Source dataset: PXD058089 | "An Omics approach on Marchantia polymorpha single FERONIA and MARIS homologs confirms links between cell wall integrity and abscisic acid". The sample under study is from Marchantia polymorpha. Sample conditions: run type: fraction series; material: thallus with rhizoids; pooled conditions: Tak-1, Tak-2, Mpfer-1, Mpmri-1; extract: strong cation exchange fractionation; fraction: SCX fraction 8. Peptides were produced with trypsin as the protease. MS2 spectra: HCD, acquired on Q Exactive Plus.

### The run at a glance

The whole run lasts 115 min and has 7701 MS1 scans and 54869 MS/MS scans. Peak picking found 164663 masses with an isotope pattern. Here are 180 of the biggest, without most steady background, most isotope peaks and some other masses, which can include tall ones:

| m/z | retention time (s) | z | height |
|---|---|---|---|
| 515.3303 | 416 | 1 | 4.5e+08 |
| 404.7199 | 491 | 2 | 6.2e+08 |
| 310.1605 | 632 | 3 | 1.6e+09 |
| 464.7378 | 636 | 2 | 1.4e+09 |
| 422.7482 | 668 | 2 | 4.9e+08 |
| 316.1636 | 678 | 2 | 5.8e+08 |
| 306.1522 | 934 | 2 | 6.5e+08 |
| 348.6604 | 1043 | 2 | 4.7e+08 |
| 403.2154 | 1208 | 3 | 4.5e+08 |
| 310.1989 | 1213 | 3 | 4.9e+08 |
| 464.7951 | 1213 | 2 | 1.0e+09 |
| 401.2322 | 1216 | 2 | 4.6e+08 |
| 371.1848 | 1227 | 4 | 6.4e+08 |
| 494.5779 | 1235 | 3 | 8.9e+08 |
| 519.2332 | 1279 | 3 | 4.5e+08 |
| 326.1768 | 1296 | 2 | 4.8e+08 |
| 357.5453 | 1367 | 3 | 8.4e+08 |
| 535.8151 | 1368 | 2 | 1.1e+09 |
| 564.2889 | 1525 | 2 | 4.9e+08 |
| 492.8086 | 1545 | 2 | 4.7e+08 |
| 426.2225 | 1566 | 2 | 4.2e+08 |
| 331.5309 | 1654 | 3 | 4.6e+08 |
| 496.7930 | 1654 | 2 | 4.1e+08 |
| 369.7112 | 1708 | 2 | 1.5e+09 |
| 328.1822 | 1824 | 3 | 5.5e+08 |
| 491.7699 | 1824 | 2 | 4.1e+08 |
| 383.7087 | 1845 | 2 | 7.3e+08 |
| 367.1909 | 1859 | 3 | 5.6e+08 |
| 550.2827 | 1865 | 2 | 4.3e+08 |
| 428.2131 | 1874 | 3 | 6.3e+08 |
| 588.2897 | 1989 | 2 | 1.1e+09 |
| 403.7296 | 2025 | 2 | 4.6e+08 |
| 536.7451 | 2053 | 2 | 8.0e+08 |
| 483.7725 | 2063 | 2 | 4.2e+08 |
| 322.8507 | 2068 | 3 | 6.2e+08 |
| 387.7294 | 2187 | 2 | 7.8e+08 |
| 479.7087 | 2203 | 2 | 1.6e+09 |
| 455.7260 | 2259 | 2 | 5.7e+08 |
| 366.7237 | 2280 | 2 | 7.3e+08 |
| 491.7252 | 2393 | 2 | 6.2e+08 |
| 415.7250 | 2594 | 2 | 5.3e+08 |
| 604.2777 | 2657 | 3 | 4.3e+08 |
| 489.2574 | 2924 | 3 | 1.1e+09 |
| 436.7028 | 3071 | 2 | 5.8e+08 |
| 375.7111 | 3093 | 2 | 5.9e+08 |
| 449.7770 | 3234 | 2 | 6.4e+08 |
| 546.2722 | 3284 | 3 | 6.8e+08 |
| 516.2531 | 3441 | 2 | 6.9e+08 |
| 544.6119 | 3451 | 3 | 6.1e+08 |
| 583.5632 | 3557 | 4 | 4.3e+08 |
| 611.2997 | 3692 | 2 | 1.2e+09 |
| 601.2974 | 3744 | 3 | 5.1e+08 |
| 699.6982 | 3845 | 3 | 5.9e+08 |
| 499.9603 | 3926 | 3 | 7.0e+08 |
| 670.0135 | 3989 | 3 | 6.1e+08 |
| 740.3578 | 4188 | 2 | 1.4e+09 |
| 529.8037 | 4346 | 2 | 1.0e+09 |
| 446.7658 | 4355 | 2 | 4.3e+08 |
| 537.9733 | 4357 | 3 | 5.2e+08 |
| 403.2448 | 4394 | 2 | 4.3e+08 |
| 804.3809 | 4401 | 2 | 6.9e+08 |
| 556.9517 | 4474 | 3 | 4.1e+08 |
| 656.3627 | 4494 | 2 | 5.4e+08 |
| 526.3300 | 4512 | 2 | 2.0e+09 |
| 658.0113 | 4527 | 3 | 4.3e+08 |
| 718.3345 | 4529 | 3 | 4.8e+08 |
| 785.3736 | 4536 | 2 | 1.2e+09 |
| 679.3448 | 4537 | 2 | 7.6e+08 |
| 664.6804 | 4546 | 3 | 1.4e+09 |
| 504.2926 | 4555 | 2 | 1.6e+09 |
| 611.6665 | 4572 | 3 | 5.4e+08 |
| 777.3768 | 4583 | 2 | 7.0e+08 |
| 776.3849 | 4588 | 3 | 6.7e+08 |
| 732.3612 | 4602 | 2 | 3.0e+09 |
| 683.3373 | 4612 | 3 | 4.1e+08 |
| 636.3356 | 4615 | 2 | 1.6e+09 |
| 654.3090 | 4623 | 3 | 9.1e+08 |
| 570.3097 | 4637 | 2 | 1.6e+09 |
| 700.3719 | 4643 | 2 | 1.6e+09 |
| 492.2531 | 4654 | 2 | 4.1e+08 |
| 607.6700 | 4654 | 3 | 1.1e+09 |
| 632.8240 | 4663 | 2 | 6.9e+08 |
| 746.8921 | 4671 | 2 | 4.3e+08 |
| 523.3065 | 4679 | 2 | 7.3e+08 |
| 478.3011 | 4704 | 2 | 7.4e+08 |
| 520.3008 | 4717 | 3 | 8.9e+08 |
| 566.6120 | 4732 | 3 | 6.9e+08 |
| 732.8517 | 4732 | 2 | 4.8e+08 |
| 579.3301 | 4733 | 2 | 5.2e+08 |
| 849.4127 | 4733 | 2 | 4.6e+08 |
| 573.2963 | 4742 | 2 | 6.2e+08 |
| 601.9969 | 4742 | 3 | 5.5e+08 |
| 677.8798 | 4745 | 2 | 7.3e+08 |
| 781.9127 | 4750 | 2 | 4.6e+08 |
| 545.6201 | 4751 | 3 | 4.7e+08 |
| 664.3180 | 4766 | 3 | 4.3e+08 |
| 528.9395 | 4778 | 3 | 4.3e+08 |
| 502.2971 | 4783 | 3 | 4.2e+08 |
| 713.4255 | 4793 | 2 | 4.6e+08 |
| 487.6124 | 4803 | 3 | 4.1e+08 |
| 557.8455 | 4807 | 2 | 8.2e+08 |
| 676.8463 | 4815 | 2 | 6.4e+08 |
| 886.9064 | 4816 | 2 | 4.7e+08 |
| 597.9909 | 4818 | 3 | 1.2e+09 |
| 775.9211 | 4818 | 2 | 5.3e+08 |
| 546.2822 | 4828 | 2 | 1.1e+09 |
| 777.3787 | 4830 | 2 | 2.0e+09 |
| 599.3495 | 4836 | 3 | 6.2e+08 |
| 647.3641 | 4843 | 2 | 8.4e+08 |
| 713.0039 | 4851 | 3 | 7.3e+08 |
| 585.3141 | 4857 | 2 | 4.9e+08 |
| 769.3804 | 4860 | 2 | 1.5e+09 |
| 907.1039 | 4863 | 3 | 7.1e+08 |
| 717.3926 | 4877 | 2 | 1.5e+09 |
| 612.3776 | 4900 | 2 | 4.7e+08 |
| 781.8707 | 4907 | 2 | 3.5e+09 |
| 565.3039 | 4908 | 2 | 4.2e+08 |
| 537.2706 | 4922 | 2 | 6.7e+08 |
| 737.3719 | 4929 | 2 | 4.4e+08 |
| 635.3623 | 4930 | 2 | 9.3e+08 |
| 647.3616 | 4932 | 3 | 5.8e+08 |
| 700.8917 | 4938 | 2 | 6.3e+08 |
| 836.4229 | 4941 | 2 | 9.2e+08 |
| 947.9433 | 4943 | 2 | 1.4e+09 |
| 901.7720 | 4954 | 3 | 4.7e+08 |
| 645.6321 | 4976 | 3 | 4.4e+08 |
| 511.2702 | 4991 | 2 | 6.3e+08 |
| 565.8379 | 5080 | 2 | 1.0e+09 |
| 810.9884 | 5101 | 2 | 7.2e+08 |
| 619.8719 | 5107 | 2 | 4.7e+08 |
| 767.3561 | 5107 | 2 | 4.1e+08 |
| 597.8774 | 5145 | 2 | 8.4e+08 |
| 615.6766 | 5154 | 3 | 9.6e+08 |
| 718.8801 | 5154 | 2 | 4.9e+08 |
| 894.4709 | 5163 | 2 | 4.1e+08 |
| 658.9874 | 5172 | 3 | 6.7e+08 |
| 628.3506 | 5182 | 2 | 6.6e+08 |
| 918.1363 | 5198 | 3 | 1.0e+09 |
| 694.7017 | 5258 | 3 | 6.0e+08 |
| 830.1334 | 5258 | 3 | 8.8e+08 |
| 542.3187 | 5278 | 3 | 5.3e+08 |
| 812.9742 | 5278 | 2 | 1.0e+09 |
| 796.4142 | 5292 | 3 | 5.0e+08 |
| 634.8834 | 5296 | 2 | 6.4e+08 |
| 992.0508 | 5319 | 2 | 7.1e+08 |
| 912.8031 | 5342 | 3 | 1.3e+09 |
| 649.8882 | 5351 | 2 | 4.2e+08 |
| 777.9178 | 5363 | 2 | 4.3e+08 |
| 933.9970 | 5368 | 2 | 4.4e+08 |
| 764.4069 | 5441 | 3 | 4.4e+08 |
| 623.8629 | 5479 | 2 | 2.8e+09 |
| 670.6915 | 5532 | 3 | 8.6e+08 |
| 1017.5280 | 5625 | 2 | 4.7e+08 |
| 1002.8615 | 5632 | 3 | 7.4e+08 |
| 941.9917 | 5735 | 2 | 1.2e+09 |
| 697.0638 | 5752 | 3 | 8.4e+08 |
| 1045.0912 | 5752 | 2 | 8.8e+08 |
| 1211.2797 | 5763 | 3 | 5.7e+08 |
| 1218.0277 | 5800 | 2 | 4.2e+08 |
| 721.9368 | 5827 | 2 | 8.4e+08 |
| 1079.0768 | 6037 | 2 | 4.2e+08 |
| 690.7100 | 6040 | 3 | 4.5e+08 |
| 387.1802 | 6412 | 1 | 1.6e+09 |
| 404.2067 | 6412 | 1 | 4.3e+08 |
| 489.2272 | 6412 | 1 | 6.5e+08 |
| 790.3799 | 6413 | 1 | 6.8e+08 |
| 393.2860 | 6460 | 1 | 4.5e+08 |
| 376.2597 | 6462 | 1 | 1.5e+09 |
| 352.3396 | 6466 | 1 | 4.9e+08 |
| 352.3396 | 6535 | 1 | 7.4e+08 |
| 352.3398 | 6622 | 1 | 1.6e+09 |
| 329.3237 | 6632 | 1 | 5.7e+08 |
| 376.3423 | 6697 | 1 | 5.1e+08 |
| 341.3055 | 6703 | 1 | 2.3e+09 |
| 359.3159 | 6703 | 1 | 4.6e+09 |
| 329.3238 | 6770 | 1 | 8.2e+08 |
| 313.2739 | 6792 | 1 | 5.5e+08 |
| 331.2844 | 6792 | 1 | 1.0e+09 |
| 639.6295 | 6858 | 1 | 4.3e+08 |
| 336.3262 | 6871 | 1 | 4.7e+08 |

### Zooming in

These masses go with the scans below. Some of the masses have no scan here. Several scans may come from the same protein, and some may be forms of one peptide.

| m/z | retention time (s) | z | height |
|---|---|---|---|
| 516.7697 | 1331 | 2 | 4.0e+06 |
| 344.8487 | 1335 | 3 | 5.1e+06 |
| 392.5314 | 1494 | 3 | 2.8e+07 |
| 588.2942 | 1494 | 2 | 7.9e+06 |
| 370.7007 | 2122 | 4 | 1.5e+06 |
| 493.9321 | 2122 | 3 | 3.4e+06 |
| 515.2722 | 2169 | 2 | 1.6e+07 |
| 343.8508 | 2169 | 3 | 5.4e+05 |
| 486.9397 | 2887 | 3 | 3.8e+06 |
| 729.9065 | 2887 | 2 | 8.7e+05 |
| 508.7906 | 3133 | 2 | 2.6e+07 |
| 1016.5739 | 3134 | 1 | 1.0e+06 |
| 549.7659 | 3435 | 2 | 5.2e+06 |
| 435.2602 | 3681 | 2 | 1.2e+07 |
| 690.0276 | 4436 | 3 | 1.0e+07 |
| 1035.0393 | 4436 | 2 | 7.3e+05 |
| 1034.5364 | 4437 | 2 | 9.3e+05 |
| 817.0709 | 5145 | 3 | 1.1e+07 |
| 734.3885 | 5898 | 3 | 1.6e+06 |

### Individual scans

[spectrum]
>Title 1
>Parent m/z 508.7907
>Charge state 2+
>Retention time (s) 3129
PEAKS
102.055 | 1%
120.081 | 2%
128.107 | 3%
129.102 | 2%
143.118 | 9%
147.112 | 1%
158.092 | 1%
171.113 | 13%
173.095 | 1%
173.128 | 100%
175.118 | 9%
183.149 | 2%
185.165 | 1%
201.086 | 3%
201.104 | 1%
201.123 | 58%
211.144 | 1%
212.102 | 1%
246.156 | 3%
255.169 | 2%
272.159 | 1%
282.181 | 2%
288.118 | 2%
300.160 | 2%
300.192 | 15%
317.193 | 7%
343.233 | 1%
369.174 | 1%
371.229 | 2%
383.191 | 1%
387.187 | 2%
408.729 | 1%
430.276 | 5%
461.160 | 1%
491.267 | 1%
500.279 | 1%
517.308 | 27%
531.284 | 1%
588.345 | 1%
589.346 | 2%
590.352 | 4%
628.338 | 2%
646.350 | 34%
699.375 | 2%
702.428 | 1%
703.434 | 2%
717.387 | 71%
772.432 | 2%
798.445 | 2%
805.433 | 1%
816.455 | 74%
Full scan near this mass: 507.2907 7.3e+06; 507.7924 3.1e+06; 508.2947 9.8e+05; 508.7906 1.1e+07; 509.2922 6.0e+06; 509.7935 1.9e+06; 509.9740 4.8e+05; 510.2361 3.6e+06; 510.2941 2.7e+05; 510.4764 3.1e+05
Proposed sequence: SIVAESLAAR
Probability: 99%
Protein: Metal-dependent protein hydrolase (Mp_1g19390, A0AAF6ARW0)
Peak labels:
* 175.118 = y(1)
* 246.156 = y(2)
* 317.193 = y(3)
* 430.276 = y(4)
* 517.308 = y(5)
* 646.350 = y(6)
* 717.387 = y(7)
* 816.455 = y(8)
* 408.729 = y(8)++
* 201.123 = b(2)
* 300.192 = b(3)
* 371.229 = b(4)
* 158.092 = y(1)-NH3
* 628.338 = y(6)-H2O
* 699.375 = y(7)-H2O
* 798.445 = y(8)-H2O
* 282.181 = b(3)-H2O
* 173.128 = a(2)
* 343.233 = a(4)
* 143.118 = internal VA-CO
* 171.113 = internal VA
* 201.086 = internal AE
* 272.159 = internal SLA
* 288.118 = internal AES
* 387.187 = internal VAES
* 102.055 = immonium E

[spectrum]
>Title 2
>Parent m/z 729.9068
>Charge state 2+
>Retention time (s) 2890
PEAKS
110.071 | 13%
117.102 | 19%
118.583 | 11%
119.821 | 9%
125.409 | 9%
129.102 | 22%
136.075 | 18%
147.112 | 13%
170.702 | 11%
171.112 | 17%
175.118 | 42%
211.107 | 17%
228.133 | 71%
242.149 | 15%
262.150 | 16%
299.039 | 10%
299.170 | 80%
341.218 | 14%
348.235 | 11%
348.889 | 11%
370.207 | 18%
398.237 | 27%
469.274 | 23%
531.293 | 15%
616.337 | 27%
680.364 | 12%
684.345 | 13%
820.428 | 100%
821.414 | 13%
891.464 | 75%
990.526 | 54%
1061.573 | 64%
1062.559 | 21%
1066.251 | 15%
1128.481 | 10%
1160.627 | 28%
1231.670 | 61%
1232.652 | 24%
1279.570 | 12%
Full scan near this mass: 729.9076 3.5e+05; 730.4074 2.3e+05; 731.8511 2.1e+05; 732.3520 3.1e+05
Proposed sequence: VQAVAVAPGKFESR
Probability: 99%
Protein: Metal-dependent protein hydrolase (Mp_1g19390, A0AAF6ARW0)
Peak labels:
* 175.118 = y(1)
* 262.150 = y(2)
* 820.428 = y(7)
* 891.464 = y(8)
* 990.526 = y(9)
* 1061.573 = y(10)
* 531.293 = y(10)++
* 1160.627 = y(11)
* 1231.670 = y(12)
* 616.337 = y(12)++
* 680.364 = y(13)++
* 228.133 = b(2)
* 299.170 = b(3)
* 398.237 = b(4)
* 469.274 = b(5)
* 211.107 = b(2)-NH3
* 171.112 = internal AV
* 242.149 = internal AVA
* 341.218 = internal AVAV
* 370.207 = internal QAVA

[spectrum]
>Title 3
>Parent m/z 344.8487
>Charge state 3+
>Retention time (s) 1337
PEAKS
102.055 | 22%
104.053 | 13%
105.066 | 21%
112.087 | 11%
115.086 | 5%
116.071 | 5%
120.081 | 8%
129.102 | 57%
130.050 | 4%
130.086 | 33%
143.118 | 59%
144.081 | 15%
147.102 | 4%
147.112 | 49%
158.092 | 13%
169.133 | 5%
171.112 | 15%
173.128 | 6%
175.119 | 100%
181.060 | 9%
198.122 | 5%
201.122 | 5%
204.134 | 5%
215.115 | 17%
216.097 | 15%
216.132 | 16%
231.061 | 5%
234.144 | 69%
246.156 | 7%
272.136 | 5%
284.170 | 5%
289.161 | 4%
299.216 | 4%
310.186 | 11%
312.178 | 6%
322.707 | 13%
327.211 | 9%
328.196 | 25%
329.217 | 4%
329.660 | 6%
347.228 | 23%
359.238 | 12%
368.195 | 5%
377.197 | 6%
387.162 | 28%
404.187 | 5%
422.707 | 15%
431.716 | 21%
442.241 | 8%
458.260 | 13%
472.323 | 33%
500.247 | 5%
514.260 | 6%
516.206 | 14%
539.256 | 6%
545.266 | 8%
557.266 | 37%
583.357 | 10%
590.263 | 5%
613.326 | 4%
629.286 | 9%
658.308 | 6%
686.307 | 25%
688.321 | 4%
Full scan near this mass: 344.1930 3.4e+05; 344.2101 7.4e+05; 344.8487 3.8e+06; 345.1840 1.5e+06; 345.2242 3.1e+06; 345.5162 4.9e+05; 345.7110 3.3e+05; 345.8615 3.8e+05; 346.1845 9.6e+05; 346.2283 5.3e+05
Proposed sequence: GLRDDELSK
Probability: 99%
Protein: Metal-dependent protein hydrolase (Mp_1g19390, A0AAF6ARW0)
Peak labels:
* 147.112 = y(1)
* 234.144 = y(2)
* 347.228 = y(3)
* 431.716 = y(7)++
* 171.112 = b(2)
* 327.211 = b(3)
* 442.241 = b(4)
* 557.266 = b(5)
* 686.307 = b(6)
* 129.102 = y(1)-H2O
* 130.086 = y(1)-NH3
* 216.132 = y(2)-H2O
* 329.217 = y(3)-H2O
* 458.260 = y(4)-H2O
* 422.707 = y(7)-H2O++
* 310.186 = b(3)-NH3
* 539.256 = b(5)-H2O
* 143.118 = a(2)
* 299.216 = a(3)
* 173.128 = internal LS-CO
* 201.122 = internal LS
* 231.061 = internal DD
* 272.136 = internal RD
* 387.162 = internal RDD
* 500.247 = internal LRDD
* 516.206 = internal RDDE
* 102.055 = immonium E
* 112.087 = immonium R-NH3

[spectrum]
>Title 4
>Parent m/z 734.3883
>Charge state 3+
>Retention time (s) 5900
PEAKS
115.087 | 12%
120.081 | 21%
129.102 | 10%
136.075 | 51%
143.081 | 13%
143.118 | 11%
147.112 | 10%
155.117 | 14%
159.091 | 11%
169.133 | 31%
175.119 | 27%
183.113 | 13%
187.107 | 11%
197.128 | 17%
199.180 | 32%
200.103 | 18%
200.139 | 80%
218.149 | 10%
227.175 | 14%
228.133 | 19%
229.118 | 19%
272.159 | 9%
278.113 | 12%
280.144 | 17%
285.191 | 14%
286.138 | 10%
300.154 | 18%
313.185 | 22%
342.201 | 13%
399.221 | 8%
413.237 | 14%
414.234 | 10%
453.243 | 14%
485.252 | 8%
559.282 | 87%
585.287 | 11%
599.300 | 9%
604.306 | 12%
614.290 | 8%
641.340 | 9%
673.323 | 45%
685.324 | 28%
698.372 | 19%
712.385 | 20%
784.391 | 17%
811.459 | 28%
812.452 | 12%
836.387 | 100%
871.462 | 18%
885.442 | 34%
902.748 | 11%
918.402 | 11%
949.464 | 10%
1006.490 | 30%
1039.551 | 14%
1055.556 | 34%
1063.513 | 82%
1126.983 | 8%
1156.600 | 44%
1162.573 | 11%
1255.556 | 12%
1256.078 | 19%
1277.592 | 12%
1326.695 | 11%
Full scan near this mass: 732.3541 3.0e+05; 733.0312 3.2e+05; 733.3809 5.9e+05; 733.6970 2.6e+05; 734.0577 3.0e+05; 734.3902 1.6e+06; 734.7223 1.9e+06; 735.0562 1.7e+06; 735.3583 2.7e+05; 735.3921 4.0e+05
Proposed sequence: ILDALDAVLDVGGIYNPATDR
Probability: 99%
Protein: Metal-dependent protein hydrolase (Mp_1g19390, A0AAF6ARW0)
Peak labels:
* 175.119 = y(1)
* 559.282 = y(5)
* 280.144 = y(5)++
* 673.323 = y(6)
* 836.387 = y(7)
* 949.464 = y(8)
* 1006.490 = y(9)
* 1063.513 = y(10)
* 1162.573 = y(11)
* 1277.592 = y(12)
* 227.175 = b(2)
* 342.201 = b(3)
* 413.237 = b(4)
* 641.340 = b(6)
* 712.385 = b(7)
* 811.459 = b(8)
* 1039.551 = b(10)
* 199.180 = a(2)
* 228.133 = internal GGI
* 229.118 = internal LD
* 278.113 = internal YN
* 286.138 = internal DAV
* 300.154 = internal LDA
* 399.221 = internal LDAV
* 136.075 = immonium Y

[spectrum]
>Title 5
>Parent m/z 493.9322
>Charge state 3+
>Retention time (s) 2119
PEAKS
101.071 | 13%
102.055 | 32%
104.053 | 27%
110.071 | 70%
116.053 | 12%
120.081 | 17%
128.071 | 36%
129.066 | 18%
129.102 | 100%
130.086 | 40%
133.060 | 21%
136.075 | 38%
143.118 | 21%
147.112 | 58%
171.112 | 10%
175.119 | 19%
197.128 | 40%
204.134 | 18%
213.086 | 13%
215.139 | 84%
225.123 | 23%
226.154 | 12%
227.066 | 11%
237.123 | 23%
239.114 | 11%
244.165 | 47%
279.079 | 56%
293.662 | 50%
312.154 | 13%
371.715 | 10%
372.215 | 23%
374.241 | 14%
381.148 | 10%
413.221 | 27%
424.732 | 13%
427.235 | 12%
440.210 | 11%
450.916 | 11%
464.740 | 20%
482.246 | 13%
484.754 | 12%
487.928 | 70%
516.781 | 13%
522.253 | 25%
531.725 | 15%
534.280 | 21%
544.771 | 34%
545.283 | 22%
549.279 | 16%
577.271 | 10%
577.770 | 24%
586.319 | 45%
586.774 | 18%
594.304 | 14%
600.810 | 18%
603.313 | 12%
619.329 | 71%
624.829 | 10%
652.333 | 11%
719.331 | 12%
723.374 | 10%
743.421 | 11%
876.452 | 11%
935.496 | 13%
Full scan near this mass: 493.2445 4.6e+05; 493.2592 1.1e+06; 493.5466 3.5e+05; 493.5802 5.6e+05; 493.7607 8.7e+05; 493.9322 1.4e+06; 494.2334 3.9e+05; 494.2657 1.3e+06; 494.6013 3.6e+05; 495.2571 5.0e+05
Proposed sequence: ELGLDKTHPDVQK
Probability: 99%
Protein: Metal-dependent protein hydrolase (Mp_1g19390, A0AAF6ARW0)
Peak labels:
* 147.112 = y(1)
* 374.241 = y(3)
* 586.319 = y(5)
* 293.662 = y(5)++
* 723.374 = y(6)
* 534.280 = y(9)++
* 619.329 = y(11)++
* 413.221 = y(11)+++
* 450.916 = y(12)+++
* 603.313 = b(11)++
* 129.102 = y(1)-H2O
* 130.086 = y(1)-NH3
* 935.496 = y(8)-NH3
* 225.123 = b(2)-H2O
* 876.452 = b(8)-H2O
* 544.771 = b(10)-H2O++
* 594.304 = b(11)-H2O++
* 102.055 = a(1)
* 215.139 = a(2)
* 487.928 = prec-H2O+++
* 143.118 = internal LG-CO
* 171.112 = internal LG
* 213.086 = internal PD
* 239.114 = internal TH
* 312.154 = internal PDV
* 440.210 = internal PDVQ
* 101.071 = immonium Q
* 110.071 = immonium H

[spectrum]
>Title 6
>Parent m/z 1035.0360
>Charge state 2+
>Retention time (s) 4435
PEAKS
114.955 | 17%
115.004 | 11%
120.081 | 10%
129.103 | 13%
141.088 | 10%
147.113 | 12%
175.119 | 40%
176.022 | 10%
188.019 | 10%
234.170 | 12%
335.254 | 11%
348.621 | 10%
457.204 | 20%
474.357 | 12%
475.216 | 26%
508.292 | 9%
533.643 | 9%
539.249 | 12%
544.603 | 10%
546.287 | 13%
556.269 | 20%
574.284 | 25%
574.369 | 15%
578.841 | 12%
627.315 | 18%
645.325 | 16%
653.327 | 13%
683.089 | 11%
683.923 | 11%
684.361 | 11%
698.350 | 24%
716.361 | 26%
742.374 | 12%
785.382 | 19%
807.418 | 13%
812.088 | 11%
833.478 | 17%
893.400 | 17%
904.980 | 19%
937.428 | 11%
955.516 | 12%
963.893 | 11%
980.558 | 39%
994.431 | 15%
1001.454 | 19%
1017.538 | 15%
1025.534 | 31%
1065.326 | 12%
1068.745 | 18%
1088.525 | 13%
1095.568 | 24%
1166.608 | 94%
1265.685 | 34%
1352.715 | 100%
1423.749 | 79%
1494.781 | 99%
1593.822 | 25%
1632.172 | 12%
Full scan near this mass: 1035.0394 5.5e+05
Proposed sequence: TGTSQVAASVADFSTAGTLKR isolated at M+1
Probability: 99%
Protein: Metal-dependent protein hydrolase (Mp_1g19390, A0AAF6ARW0)
Peak labels:
* 175.119 = y(1)
* 574.369 = y(5)
* 833.478 = y(8)
* 980.558 = y(9)
* 1095.568 = y(10)
* 1166.608 = y(11)
* 1265.685 = y(12)
* 1352.715 = y(13)
* 1423.749 = y(14)
* 1494.781 = y(15)
* 904.980 = y(18)++
* 955.516 = y(19)++
* 475.216 = b(5)
* 574.284 = b(6)
* 645.325 = b(7)
* 716.361 = b(8)
* 1088.525 = b(12)
* 457.204 = b(5)-H2O
* 556.269 = b(6)-H2O
* 627.315 = b(7)-H2O
* 698.350 = b(8)-H2O
* 785.382 = b(9)-H2O
* 546.287 = a(6)
* 1025.534 = prec-H2O++
* 120.081 = immonium F

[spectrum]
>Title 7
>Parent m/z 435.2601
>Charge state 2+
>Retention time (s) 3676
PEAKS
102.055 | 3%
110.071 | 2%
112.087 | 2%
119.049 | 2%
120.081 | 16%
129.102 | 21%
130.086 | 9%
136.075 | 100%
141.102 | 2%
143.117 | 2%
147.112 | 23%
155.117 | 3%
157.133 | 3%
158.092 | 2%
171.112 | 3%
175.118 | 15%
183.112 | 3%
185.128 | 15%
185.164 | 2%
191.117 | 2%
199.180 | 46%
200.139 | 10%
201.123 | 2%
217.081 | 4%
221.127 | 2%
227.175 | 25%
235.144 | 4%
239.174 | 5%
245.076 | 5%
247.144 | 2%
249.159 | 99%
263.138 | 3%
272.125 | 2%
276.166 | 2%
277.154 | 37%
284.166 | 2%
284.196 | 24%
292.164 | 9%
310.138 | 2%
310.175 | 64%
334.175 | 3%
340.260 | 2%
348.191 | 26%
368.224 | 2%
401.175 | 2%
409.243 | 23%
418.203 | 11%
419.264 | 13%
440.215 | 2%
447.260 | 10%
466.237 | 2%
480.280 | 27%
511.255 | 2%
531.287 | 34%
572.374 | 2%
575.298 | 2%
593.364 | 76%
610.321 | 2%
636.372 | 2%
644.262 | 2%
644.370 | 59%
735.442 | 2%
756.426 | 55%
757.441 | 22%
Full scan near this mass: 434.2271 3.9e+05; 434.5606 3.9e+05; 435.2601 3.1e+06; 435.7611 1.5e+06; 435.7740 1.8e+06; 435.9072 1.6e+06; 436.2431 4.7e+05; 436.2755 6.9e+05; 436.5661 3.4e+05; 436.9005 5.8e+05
Proposed sequence: IYLAVYK
Probability: 99%
Protein: Metal-dependent protein hydrolase (Mp_1g19390, A0AAF6ARW0)
Peak labels:
* 147.112 = y(1)
* 310.175 = y(2)
* 409.243 = y(3)
* 480.280 = y(4)
* 593.364 = y(5)
* 756.426 = y(6)
* 277.154 = b(2)
* 129.102 = y(1)-H2O
* 130.086 = y(1)-NH3
* 292.164 = y(2)-H2O
* 249.159 = a(2)
* 143.117 = internal AV-CO
* 157.133 = internal LA-CO
* 171.112 = internal AV
* 185.128 = internal LA
* 235.144 = internal VY-CO
* 263.138 = internal VY
* 284.196 = internal LAV
* 334.175 = internal AVY
* 348.191 = internal YLA
* 447.260 = internal YLAV
* 136.075 = immonium Y
Another precursor seems to contribute: LLILQDR/2 at m/z 435.77, with y(1) 175.118, b(2) 227.175, b(3) 340.260, y(3) 418.203, y(4) 531.287, y(5) 644.370

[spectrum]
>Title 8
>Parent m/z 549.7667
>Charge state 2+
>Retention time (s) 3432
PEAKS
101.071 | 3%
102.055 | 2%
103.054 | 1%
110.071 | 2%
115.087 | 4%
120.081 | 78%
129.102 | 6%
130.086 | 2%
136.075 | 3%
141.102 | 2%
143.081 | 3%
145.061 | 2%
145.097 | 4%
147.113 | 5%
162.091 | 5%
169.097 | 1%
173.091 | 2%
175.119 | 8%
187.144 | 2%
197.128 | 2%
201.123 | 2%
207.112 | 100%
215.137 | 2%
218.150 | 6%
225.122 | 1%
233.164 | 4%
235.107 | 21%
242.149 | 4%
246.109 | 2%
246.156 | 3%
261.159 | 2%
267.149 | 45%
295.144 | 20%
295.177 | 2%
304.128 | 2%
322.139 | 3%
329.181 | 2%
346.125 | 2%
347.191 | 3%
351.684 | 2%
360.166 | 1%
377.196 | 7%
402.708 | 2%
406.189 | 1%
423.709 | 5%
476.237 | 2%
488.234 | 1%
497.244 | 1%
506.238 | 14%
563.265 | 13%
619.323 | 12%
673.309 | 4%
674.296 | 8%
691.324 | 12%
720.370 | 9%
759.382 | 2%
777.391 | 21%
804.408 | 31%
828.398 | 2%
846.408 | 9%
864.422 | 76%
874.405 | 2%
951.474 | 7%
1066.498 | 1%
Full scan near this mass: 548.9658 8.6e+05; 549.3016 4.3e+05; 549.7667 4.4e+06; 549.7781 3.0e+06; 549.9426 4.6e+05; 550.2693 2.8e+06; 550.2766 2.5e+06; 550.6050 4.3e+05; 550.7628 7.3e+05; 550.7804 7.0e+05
Proposed sequence: SFSGTLEMAR
Probability: 99%
Protein: Metal-dependent protein hydrolase (Mp_1g19390, A0AAF6ARW0)
Peak labels:
* 175.119 = y(1)
* 246.156 = y(2)
* 377.196 = y(3)
* 506.238 = y(4)
* 619.323 = y(5)
* 720.370 = y(6)
* 777.391 = y(7)
* 864.422 = y(8)
* 235.107 = b(2)
* 322.139 = b(3)
* 360.166 = y(3)-NH3
* 351.684 = y(6)-H2O++
* 759.382 = y(7)-H2O
* 846.408 = y(8)-H2O
* 423.709 = y(8)-H2O++
* 497.244 = y(9)-H2O++
* 304.128 = b(3)-H2O
* 207.112 = a(2)
* 145.061 = internal SG
* 187.144 = internal TL-CO
* 197.128 = internal TL-H2O
* 215.137 = internal TL
* 246.109 = internal SGT
* 102.055 = immonium E
* 120.081 = immonium F

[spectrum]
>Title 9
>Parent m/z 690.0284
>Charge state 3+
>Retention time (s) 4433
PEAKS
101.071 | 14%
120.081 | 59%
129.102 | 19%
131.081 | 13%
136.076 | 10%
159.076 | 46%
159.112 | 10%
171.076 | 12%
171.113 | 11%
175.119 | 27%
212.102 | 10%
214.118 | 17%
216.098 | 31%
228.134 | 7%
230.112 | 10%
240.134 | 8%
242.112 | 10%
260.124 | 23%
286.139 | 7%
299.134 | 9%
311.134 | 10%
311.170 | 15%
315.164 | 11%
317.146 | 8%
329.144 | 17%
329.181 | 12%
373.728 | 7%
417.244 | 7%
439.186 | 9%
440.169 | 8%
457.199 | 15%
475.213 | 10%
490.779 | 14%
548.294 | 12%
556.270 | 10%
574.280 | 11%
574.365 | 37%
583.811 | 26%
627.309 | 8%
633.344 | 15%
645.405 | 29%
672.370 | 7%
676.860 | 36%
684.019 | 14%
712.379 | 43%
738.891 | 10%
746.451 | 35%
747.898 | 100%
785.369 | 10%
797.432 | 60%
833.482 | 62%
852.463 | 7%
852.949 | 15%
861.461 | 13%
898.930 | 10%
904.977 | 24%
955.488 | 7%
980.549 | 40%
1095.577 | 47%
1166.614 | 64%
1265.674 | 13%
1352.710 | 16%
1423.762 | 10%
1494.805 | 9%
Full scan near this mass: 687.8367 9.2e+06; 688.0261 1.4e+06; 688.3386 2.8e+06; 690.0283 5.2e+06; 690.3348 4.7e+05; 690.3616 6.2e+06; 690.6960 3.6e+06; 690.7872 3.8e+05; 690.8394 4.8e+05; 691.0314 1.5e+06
Proposed sequence: TGTSQVAASVADFSTAGTLKR
Probability: 99%
Protein: Metal-dependent protein hydrolase (Mp_1g19390, A0AAF6ARW0)
Peak labels:
* 175.119 = y(1)
* 574.365 = y(5)
* 645.405 = y(6)
* 746.451 = y(7)
* 373.728 = y(7)++
* 833.482 = y(8)
* 417.244 = y(8)++
* 980.549 = y(9)
* 490.779 = y(9)++
* 1095.577 = y(10)
* 548.294 = y(10)++
* 1166.614 = y(11)
* 583.811 = y(11)++
* 1265.674 = y(12)
* 633.344 = y(12)++
* 1352.710 = y(13)
* 676.860 = y(13)++
* 1423.762 = y(14)
* 712.379 = y(14)++
* 747.898 = y(15)++
* 797.432 = y(16)++
* 861.461 = y(17)++
* 904.977 = y(18)++
* 159.076 = b(2)
* 260.124 = b(3)
* 475.213 = b(5)
* 574.280 = b(6)
* 738.891 = y(15)-H2O++
* 852.463 = y(17)-H2O++
* 852.949 = y(17)-NH3++
* 242.112 = b(3)-H2O
* 329.144 = b(4)-H2O
* 457.199 = b(5)-H2O
* 556.270 = b(6)-H2O
* 627.309 = b(7)-H2O
* 131.081 = a(2)
* 684.019 = prec-H2O+++
* 171.113 = internal VA
* 212.102 = internal AAS-H2O
* 216.098 = internal SQ
* 228.134 = internal QV
* 230.112 = internal AAS
* 286.139 = internal VAD
* 299.134 = internal TSQ-H2O
* 315.164 = internal SQV
* 317.146 = internal TSQ
* 329.181 = internal VAAS
* 101.071 = immonium Q
* 120.081 = immonium F

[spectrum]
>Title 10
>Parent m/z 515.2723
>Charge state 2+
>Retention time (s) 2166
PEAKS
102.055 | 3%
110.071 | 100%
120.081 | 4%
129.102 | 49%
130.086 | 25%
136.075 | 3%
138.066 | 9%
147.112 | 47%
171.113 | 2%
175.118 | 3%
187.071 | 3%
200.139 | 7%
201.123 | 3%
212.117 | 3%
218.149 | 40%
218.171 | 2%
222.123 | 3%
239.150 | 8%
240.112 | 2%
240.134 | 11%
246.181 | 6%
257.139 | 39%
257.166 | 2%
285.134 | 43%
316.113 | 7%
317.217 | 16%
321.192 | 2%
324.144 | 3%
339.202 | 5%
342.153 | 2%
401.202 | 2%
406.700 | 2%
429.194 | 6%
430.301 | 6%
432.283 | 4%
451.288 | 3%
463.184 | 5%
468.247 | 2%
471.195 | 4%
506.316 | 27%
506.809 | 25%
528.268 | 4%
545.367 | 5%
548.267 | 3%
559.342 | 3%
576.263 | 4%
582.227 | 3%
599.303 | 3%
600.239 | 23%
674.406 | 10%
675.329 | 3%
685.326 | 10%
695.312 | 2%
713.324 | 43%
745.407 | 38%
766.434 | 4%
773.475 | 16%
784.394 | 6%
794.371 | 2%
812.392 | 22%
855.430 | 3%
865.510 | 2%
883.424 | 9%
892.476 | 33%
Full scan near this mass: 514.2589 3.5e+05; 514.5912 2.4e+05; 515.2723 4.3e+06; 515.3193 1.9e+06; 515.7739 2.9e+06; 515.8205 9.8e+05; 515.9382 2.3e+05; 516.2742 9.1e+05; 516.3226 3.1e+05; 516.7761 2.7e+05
Proposed sequence: HFGEEIVAK
Probability: 99%
Protein: Metal-dependent protein hydrolase (Mp_1g19390, A0AAF6ARW0)
Peak labels:
* 147.112 = y(1)
* 218.149 = y(2)
* 317.217 = y(3)
* 430.301 = y(4)
* 559.342 = y(5)
* 745.407 = y(7)
* 892.476 = y(8)
* 285.134 = b(2)
* 342.153 = b(3)
* 471.195 = b(4)
* 600.239 = b(5)
* 713.324 = b(6)
* 812.392 = b(7)
* 406.700 = b(7)++
* 883.424 = b(8)
* 129.102 = y(1)-H2O
* 130.086 = y(1)-NH3
* 200.139 = y(2)-H2O
* 201.123 = y(2)-NH3
* 324.144 = b(3)-H2O
* 582.227 = b(5)-H2O
* 695.312 = b(6)-H2O
* 257.139 = a(2)
* 685.326 = a(6)
* 784.394 = a(7)
* 855.430 = a(8)
* 171.113 = internal VA
* 187.071 = internal GE
* 316.113 = internal GEE
* 429.194 = internal GEEI
* 463.184 = internal FGEE
* 102.055 = immonium E
* 110.071 = immonium H
* 120.081 = immonium F
Another precursor seems to contribute: QKVELSVVK/2 at m/z 515.32, with y(2) 246.181, y(4) 432.283, y(5) 545.367, y(6) 674.406, y(7) 773.475

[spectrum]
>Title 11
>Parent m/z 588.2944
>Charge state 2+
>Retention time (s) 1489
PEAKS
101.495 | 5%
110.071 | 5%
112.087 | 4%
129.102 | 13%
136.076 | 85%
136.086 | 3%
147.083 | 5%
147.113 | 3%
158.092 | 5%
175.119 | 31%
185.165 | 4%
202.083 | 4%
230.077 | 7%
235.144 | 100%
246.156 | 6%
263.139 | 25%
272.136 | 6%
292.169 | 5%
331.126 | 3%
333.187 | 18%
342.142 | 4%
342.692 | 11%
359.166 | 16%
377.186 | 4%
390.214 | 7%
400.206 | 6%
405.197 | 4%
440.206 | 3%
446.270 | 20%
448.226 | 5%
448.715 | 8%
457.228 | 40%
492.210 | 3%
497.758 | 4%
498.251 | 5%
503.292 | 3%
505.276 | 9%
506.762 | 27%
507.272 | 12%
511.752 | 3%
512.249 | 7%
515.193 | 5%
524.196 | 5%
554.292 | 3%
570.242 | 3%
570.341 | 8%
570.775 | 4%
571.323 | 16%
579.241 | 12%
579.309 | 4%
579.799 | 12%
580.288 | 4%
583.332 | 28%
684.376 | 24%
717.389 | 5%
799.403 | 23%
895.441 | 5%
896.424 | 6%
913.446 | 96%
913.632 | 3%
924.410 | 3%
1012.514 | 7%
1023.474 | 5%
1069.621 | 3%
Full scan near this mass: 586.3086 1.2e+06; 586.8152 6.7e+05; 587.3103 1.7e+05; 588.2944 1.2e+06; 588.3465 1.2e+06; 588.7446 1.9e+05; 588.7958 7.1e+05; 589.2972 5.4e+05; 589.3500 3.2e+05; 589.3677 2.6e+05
Proposed sequence: YVNDTHLSAR
Probability: 99%
Protein: Metal-dependent protein hydrolase (Mp_1g19390, A0AAF6ARW0)
Peak labels:
* 175.119 = y(1)
* 246.156 = y(2)
* 333.187 = y(3)
* 446.270 = y(4)
* 583.332 = y(5)
* 292.169 = y(5)++
* 684.376 = y(6)
* 342.692 = y(6)++
* 799.403 = y(7)
* 400.206 = y(7)++
* 913.446 = y(8)
* 457.228 = y(8)++
* 1012.514 = y(9)
* 506.762 = y(9)++
* 263.139 = b(2)
* 377.186 = b(3)
* 492.210 = b(4)
* 158.092 = y(1)-NH3
* 895.441 = y(8)-H2O
* 896.424 = y(8)-NH3
* 448.226 = y(8)-H2O++
* 448.715 = y(8)-NH3++
* 497.758 = y(9)-H2O++
* 498.251 = y(9)-NH3++
* 359.166 = b(3)-H2O
* 235.144 = a(2)
* 202.083 = internal ND-CO
* 230.077 = internal ND
* 331.126 = internal NDT
* 110.071 = immonium H
* 112.087 = immonium R-NH3
* 136.076 = immonium Y

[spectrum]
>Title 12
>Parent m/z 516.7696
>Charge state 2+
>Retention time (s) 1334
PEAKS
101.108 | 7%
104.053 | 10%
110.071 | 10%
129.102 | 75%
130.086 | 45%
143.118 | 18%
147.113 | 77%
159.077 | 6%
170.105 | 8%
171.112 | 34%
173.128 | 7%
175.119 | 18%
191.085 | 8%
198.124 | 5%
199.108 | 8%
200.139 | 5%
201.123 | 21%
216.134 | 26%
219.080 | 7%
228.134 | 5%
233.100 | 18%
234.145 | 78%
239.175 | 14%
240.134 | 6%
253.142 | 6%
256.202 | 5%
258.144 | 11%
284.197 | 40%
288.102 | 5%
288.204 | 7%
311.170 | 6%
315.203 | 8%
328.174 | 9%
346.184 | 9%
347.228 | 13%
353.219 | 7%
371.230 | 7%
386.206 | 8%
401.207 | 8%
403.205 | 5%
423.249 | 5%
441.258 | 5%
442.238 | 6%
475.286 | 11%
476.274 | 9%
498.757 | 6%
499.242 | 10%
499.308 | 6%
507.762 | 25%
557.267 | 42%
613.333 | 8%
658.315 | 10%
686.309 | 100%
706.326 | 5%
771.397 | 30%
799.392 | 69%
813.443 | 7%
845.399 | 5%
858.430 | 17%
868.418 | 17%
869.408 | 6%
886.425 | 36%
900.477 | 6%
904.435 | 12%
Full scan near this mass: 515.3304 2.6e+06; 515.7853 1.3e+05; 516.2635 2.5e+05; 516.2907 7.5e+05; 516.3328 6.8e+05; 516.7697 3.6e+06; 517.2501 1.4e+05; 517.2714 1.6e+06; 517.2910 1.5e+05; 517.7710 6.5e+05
Same neutral mass as scan 3, in a different charge state and at about the same time. The peaks in common include scan 3's b(2), b(4), b(5), b(6), y(1), y(2) and y(3).
Proposed sequence: GLRDDELSK
Probability: 99%
Protein: Metal-dependent protein hydrolase (Mp_1g19390, A0AAF6ARW0)
Peak labels:
* 147.113 = y(1)
* 234.145 = y(2)
* 347.228 = y(3)
* 476.274 = y(4)
* 706.326 = y(6)
* 171.112 = b(2)
* 442.238 = b(4)
* 557.267 = b(5)
* 686.309 = b(6)
* 799.392 = b(7)
* 886.425 = b(8)
* 129.102 = y(1)-H2O
* 130.086 = y(1)-NH3
* 216.134 = y(2)-H2O
* 845.399 = y(7)-NH3
* 868.418 = b(8)-H2O
* 143.118 = a(2)
* 658.315 = a(6)
* 771.397 = a(7)
* 858.430 = a(8)
* 507.762 = prec-H2O++
* 173.128 = internal LS-CO
* 201.123 = internal LS
* 101.108 = immonium K

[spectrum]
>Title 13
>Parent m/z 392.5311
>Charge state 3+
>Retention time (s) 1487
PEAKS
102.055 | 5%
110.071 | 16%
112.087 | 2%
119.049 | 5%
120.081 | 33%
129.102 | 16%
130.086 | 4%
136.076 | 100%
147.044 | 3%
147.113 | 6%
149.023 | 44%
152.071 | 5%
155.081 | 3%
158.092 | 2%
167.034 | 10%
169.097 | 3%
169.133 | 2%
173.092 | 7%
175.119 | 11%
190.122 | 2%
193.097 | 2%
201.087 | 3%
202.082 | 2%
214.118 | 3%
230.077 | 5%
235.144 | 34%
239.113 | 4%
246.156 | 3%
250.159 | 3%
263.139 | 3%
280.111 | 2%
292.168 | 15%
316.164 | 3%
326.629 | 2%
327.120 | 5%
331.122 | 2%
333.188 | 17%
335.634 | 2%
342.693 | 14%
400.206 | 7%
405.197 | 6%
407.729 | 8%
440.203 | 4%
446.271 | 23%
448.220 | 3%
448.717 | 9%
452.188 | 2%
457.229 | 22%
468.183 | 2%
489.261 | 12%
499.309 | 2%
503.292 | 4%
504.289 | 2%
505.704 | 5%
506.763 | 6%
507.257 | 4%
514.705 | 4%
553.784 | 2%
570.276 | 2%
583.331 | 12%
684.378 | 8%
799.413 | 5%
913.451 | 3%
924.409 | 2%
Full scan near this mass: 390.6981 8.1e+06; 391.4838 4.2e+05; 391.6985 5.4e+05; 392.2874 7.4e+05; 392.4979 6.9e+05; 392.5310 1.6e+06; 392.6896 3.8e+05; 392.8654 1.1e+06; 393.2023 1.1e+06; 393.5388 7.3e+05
Same neutral mass as scan 11, in a different charge state and at about the same time. The peaks in common include scan 11's y(5)++, y(6), y(6)++, y(7), y(7)++, y(8), y(8)++ and y(9)++.
Proposed sequence: YVNDTHLSAR
Probability: 99%
Protein: Metal-dependent protein hydrolase (Mp_1g19390, A0AAF6ARW0)
Peak labels:
* 175.119 = y(1)
* 246.156 = y(2)
* 333.188 = y(3)
* 446.271 = y(4)
* 583.331 = y(5)
* 292.168 = y(5)++
* 684.378 = y(6)
* 342.693 = y(6)++
* 799.413 = y(7)
* 400.206 = y(7)++
* 913.451 = y(8)
* 457.229 = y(8)++
* 506.763 = y(9)++
* 263.139 = b(2)
* 158.092 = y(1)-NH3
* 316.164 = y(3)-NH3
* 448.220 = y(8)-H2O++
* 448.717 = y(8)-NH3++
* 235.144 = a(2)
* 202.082 = internal ND-CO
* 214.118 = internal VN
* 230.077 = internal ND
* 239.113 = internal TH
* 331.122 = internal NDT
* 468.183 = internal NDTH
* 110.071 = immonium H
* 112.087 = immonium R-NH3
* 136.076 = immonium Y

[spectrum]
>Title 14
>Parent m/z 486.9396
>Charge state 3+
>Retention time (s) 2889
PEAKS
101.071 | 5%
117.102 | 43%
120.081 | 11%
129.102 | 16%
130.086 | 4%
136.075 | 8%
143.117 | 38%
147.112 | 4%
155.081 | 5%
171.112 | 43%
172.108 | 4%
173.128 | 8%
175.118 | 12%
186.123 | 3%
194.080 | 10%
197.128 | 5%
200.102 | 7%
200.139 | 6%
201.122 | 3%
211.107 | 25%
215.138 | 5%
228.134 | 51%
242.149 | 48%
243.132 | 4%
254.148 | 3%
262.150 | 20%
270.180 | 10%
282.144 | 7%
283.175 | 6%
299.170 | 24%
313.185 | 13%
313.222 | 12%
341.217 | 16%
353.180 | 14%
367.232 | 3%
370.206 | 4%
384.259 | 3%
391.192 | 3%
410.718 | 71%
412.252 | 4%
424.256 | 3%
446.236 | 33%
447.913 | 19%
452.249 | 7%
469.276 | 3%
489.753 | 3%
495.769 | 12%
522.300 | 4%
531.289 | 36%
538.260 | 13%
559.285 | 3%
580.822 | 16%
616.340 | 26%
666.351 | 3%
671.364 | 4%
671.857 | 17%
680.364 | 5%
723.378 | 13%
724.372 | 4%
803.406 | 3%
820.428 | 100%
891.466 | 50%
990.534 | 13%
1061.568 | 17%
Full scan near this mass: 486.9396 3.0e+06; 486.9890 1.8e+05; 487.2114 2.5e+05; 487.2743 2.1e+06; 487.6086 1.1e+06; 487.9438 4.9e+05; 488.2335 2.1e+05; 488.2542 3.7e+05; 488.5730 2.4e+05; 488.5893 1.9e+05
Same neutral mass as scan 2, in a different charge state and at about the same time. Recurring here: scan 2's y(2), y(7), y(8), y(9), y(10), y(10)++, y(12)++ and y(13)++.
Proposed sequence: VQAVAVAPGKFESR
Probability: 99%
Protein: Metal-dependent protein hydrolase (Mp_1g19390, A0AAF6ARW0)
Peak labels:
* 175.118 = y(1)
* 262.150 = y(2)
* 391.192 = y(3)
* 538.260 = y(4)
* 666.351 = y(5)
* 723.378 = y(6)
* 820.428 = y(7)
* 410.718 = y(7)++
* 891.466 = y(8)
* 446.236 = y(8)++
* 990.534 = y(9)
* 495.769 = y(9)++
* 1061.568 = y(10)
* 531.289 = y(10)++
* 580.822 = y(11)++
* 616.340 = y(12)++
* 680.364 = y(13)++
* 228.134 = b(2)
* 299.170 = b(3)
* 469.276 = b(5)
* 803.406 = y(7)-NH3
* 671.364 = y(13)-H2O++
* 671.857 = y(13)-NH3++
* 211.107 = b(2)-NH3
* 282.144 = b(3)-NH3
* 452.249 = b(5)-NH3
* 200.139 = a(2)
* 143.117 = internal AV-CO
* 155.081 = internal PG
* 171.112 = internal AV
* 172.108 = internal QA-CO
* 186.123 = internal GK
* 200.102 = internal QA
* 242.149 = internal AVA
* 270.180 = internal VAV
* 283.175 = internal PGK
* 341.217 = internal AVAV
* 370.206 = internal QAVA
* 559.285 = internal PGKFE
* 101.071 = immonium Q
* 120.081 = immonium F

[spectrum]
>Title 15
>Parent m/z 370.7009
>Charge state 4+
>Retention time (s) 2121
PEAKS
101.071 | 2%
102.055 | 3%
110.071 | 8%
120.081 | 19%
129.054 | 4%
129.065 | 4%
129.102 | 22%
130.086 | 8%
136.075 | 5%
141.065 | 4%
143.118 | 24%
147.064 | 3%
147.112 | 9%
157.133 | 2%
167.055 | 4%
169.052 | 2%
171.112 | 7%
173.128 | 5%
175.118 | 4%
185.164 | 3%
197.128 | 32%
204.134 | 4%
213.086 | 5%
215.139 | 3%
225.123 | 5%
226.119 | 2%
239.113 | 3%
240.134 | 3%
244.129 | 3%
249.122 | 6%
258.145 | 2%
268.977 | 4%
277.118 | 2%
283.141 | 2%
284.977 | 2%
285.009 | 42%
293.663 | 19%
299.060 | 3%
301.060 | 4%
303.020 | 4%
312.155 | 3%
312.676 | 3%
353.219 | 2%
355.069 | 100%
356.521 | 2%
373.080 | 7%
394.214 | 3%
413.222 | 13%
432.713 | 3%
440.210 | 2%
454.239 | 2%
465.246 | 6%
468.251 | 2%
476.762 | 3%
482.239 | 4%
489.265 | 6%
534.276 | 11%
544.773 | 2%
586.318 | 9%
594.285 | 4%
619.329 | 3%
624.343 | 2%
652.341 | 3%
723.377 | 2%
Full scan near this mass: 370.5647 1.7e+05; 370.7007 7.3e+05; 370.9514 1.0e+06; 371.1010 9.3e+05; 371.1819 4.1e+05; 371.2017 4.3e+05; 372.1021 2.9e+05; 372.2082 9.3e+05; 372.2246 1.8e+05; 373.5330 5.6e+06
The same neutral mass as scan 5, at another charge and at about the same time. Recurring here: scan 5's y(1), y(5), y(5)++, y(6), y(9)++, y(11)++ and y(11)+++.
Proposed sequence: ELGLDKTHPDVQK
Probability: 99%
Protein: Metal-dependent protein hydrolase (Mp_1g19390, A0AAF6ARW0)
Peak labels:
* 147.112 = y(1)
* 489.265 = y(4)
* 586.318 = y(5)
* 293.663 = y(5)++
* 723.377 = y(6)
* 476.762 = y(8)++
* 534.276 = y(9)++
* 356.521 = y(9)+++
* 394.214 = y(10)+++
* 619.329 = y(11)++
* 413.222 = y(11)+++
* 129.102 = y(1)-H2O
* 130.086 = y(1)-NH3
* 258.145 = y(2)-NH3
* 468.251 = y(8)-NH3++
* 225.123 = b(2)-H2O
* 544.773 = b(10)-H2O++
* 102.055 = a(1)
* 215.139 = a(2)
* 312.155 = internal PDV
* 440.210 = internal PDVQ
* 101.071 = immonium Q
* 110.071 = immonium H

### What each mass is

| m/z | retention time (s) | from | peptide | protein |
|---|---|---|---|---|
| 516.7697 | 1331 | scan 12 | GLRDDELSK | Metal-dependent protein hydrolase (A0AAF6ARW0) |
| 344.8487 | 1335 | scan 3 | GLRDDELSK | Metal-dependent protein hydrolase (A0AAF6ARW0) |
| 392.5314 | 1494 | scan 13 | YVNDTHLSAR | Metal-dependent protein hydrolase (A0AAF6ARW0) |
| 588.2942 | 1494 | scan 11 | YVNDTHLSAR | Metal-dependent protein hydrolase (A0AAF6ARW0) |
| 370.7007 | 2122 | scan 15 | ELGLDKTHPDVQK | Metal-dependent protein hydrolase (A0AAF6ARW0) |
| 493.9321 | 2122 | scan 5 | ELGLDKTHPDVQK | Metal-dependent protein hydrolase (A0AAF6ARW0) |
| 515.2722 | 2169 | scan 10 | HFGEEIVAK | Metal-dependent protein hydrolase (A0AAF6ARW0) |
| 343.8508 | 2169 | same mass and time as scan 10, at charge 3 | HFGEEIVAK | Metal-dependent protein hydrolase (A0AAF6ARW0) |
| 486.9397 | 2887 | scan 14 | VQAVAVAPGKFESR | Metal-dependent protein hydrolase (A0AAF6ARW0) |
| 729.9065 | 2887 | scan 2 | VQAVAVAPGKFESR | Metal-dependent protein hydrolase (A0AAF6ARW0) |
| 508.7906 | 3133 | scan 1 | SIVAESLAAR | Metal-dependent protein hydrolase (A0AAF6ARW0) |
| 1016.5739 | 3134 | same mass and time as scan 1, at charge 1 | SIVAESLAAR | Metal-dependent protein hydrolase (A0AAF6ARW0) |
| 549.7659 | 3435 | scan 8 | SFSGTLEMAR | Metal-dependent protein hydrolase (A0AAF6ARW0) |
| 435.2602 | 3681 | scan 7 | IYLAVYK | Metal-dependent protein hydrolase (A0AAF6ARW0) |
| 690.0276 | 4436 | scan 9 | TGTSQVAASVADFSTAGTLKR | Metal-dependent protein hydrolase (A0AAF6ARW0) |
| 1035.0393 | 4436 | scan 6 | TGTSQVAASVADFSTAGTLKR isolated at M+1 | Metal-dependent protein hydrolase (A0AAF6ARW0) |
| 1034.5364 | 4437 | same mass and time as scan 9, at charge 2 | TGTSQVAASVADFSTAGTLKR | Metal-dependent protein hydrolase (A0AAF6ARW0) |
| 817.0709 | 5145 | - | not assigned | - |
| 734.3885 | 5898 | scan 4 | ILDALDAVLDVGGIYNPATDR | Metal-dependent protein hydrolase (A0AAF6ARW0) |

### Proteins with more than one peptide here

- Scans 1, 2, 3, 4, 5, 6, 7, 8, 9, 10, 11, 12, 13, 14 and 15: 10 peptides of Metal-dependent protein hydrolase (Mp_1g19390, A0AAF6ARW0). These scans cover residues 49-69, 112-132, 161-189, 213-222, 270-279, 329-342, 351-359 and 380-389 of its 394 residues.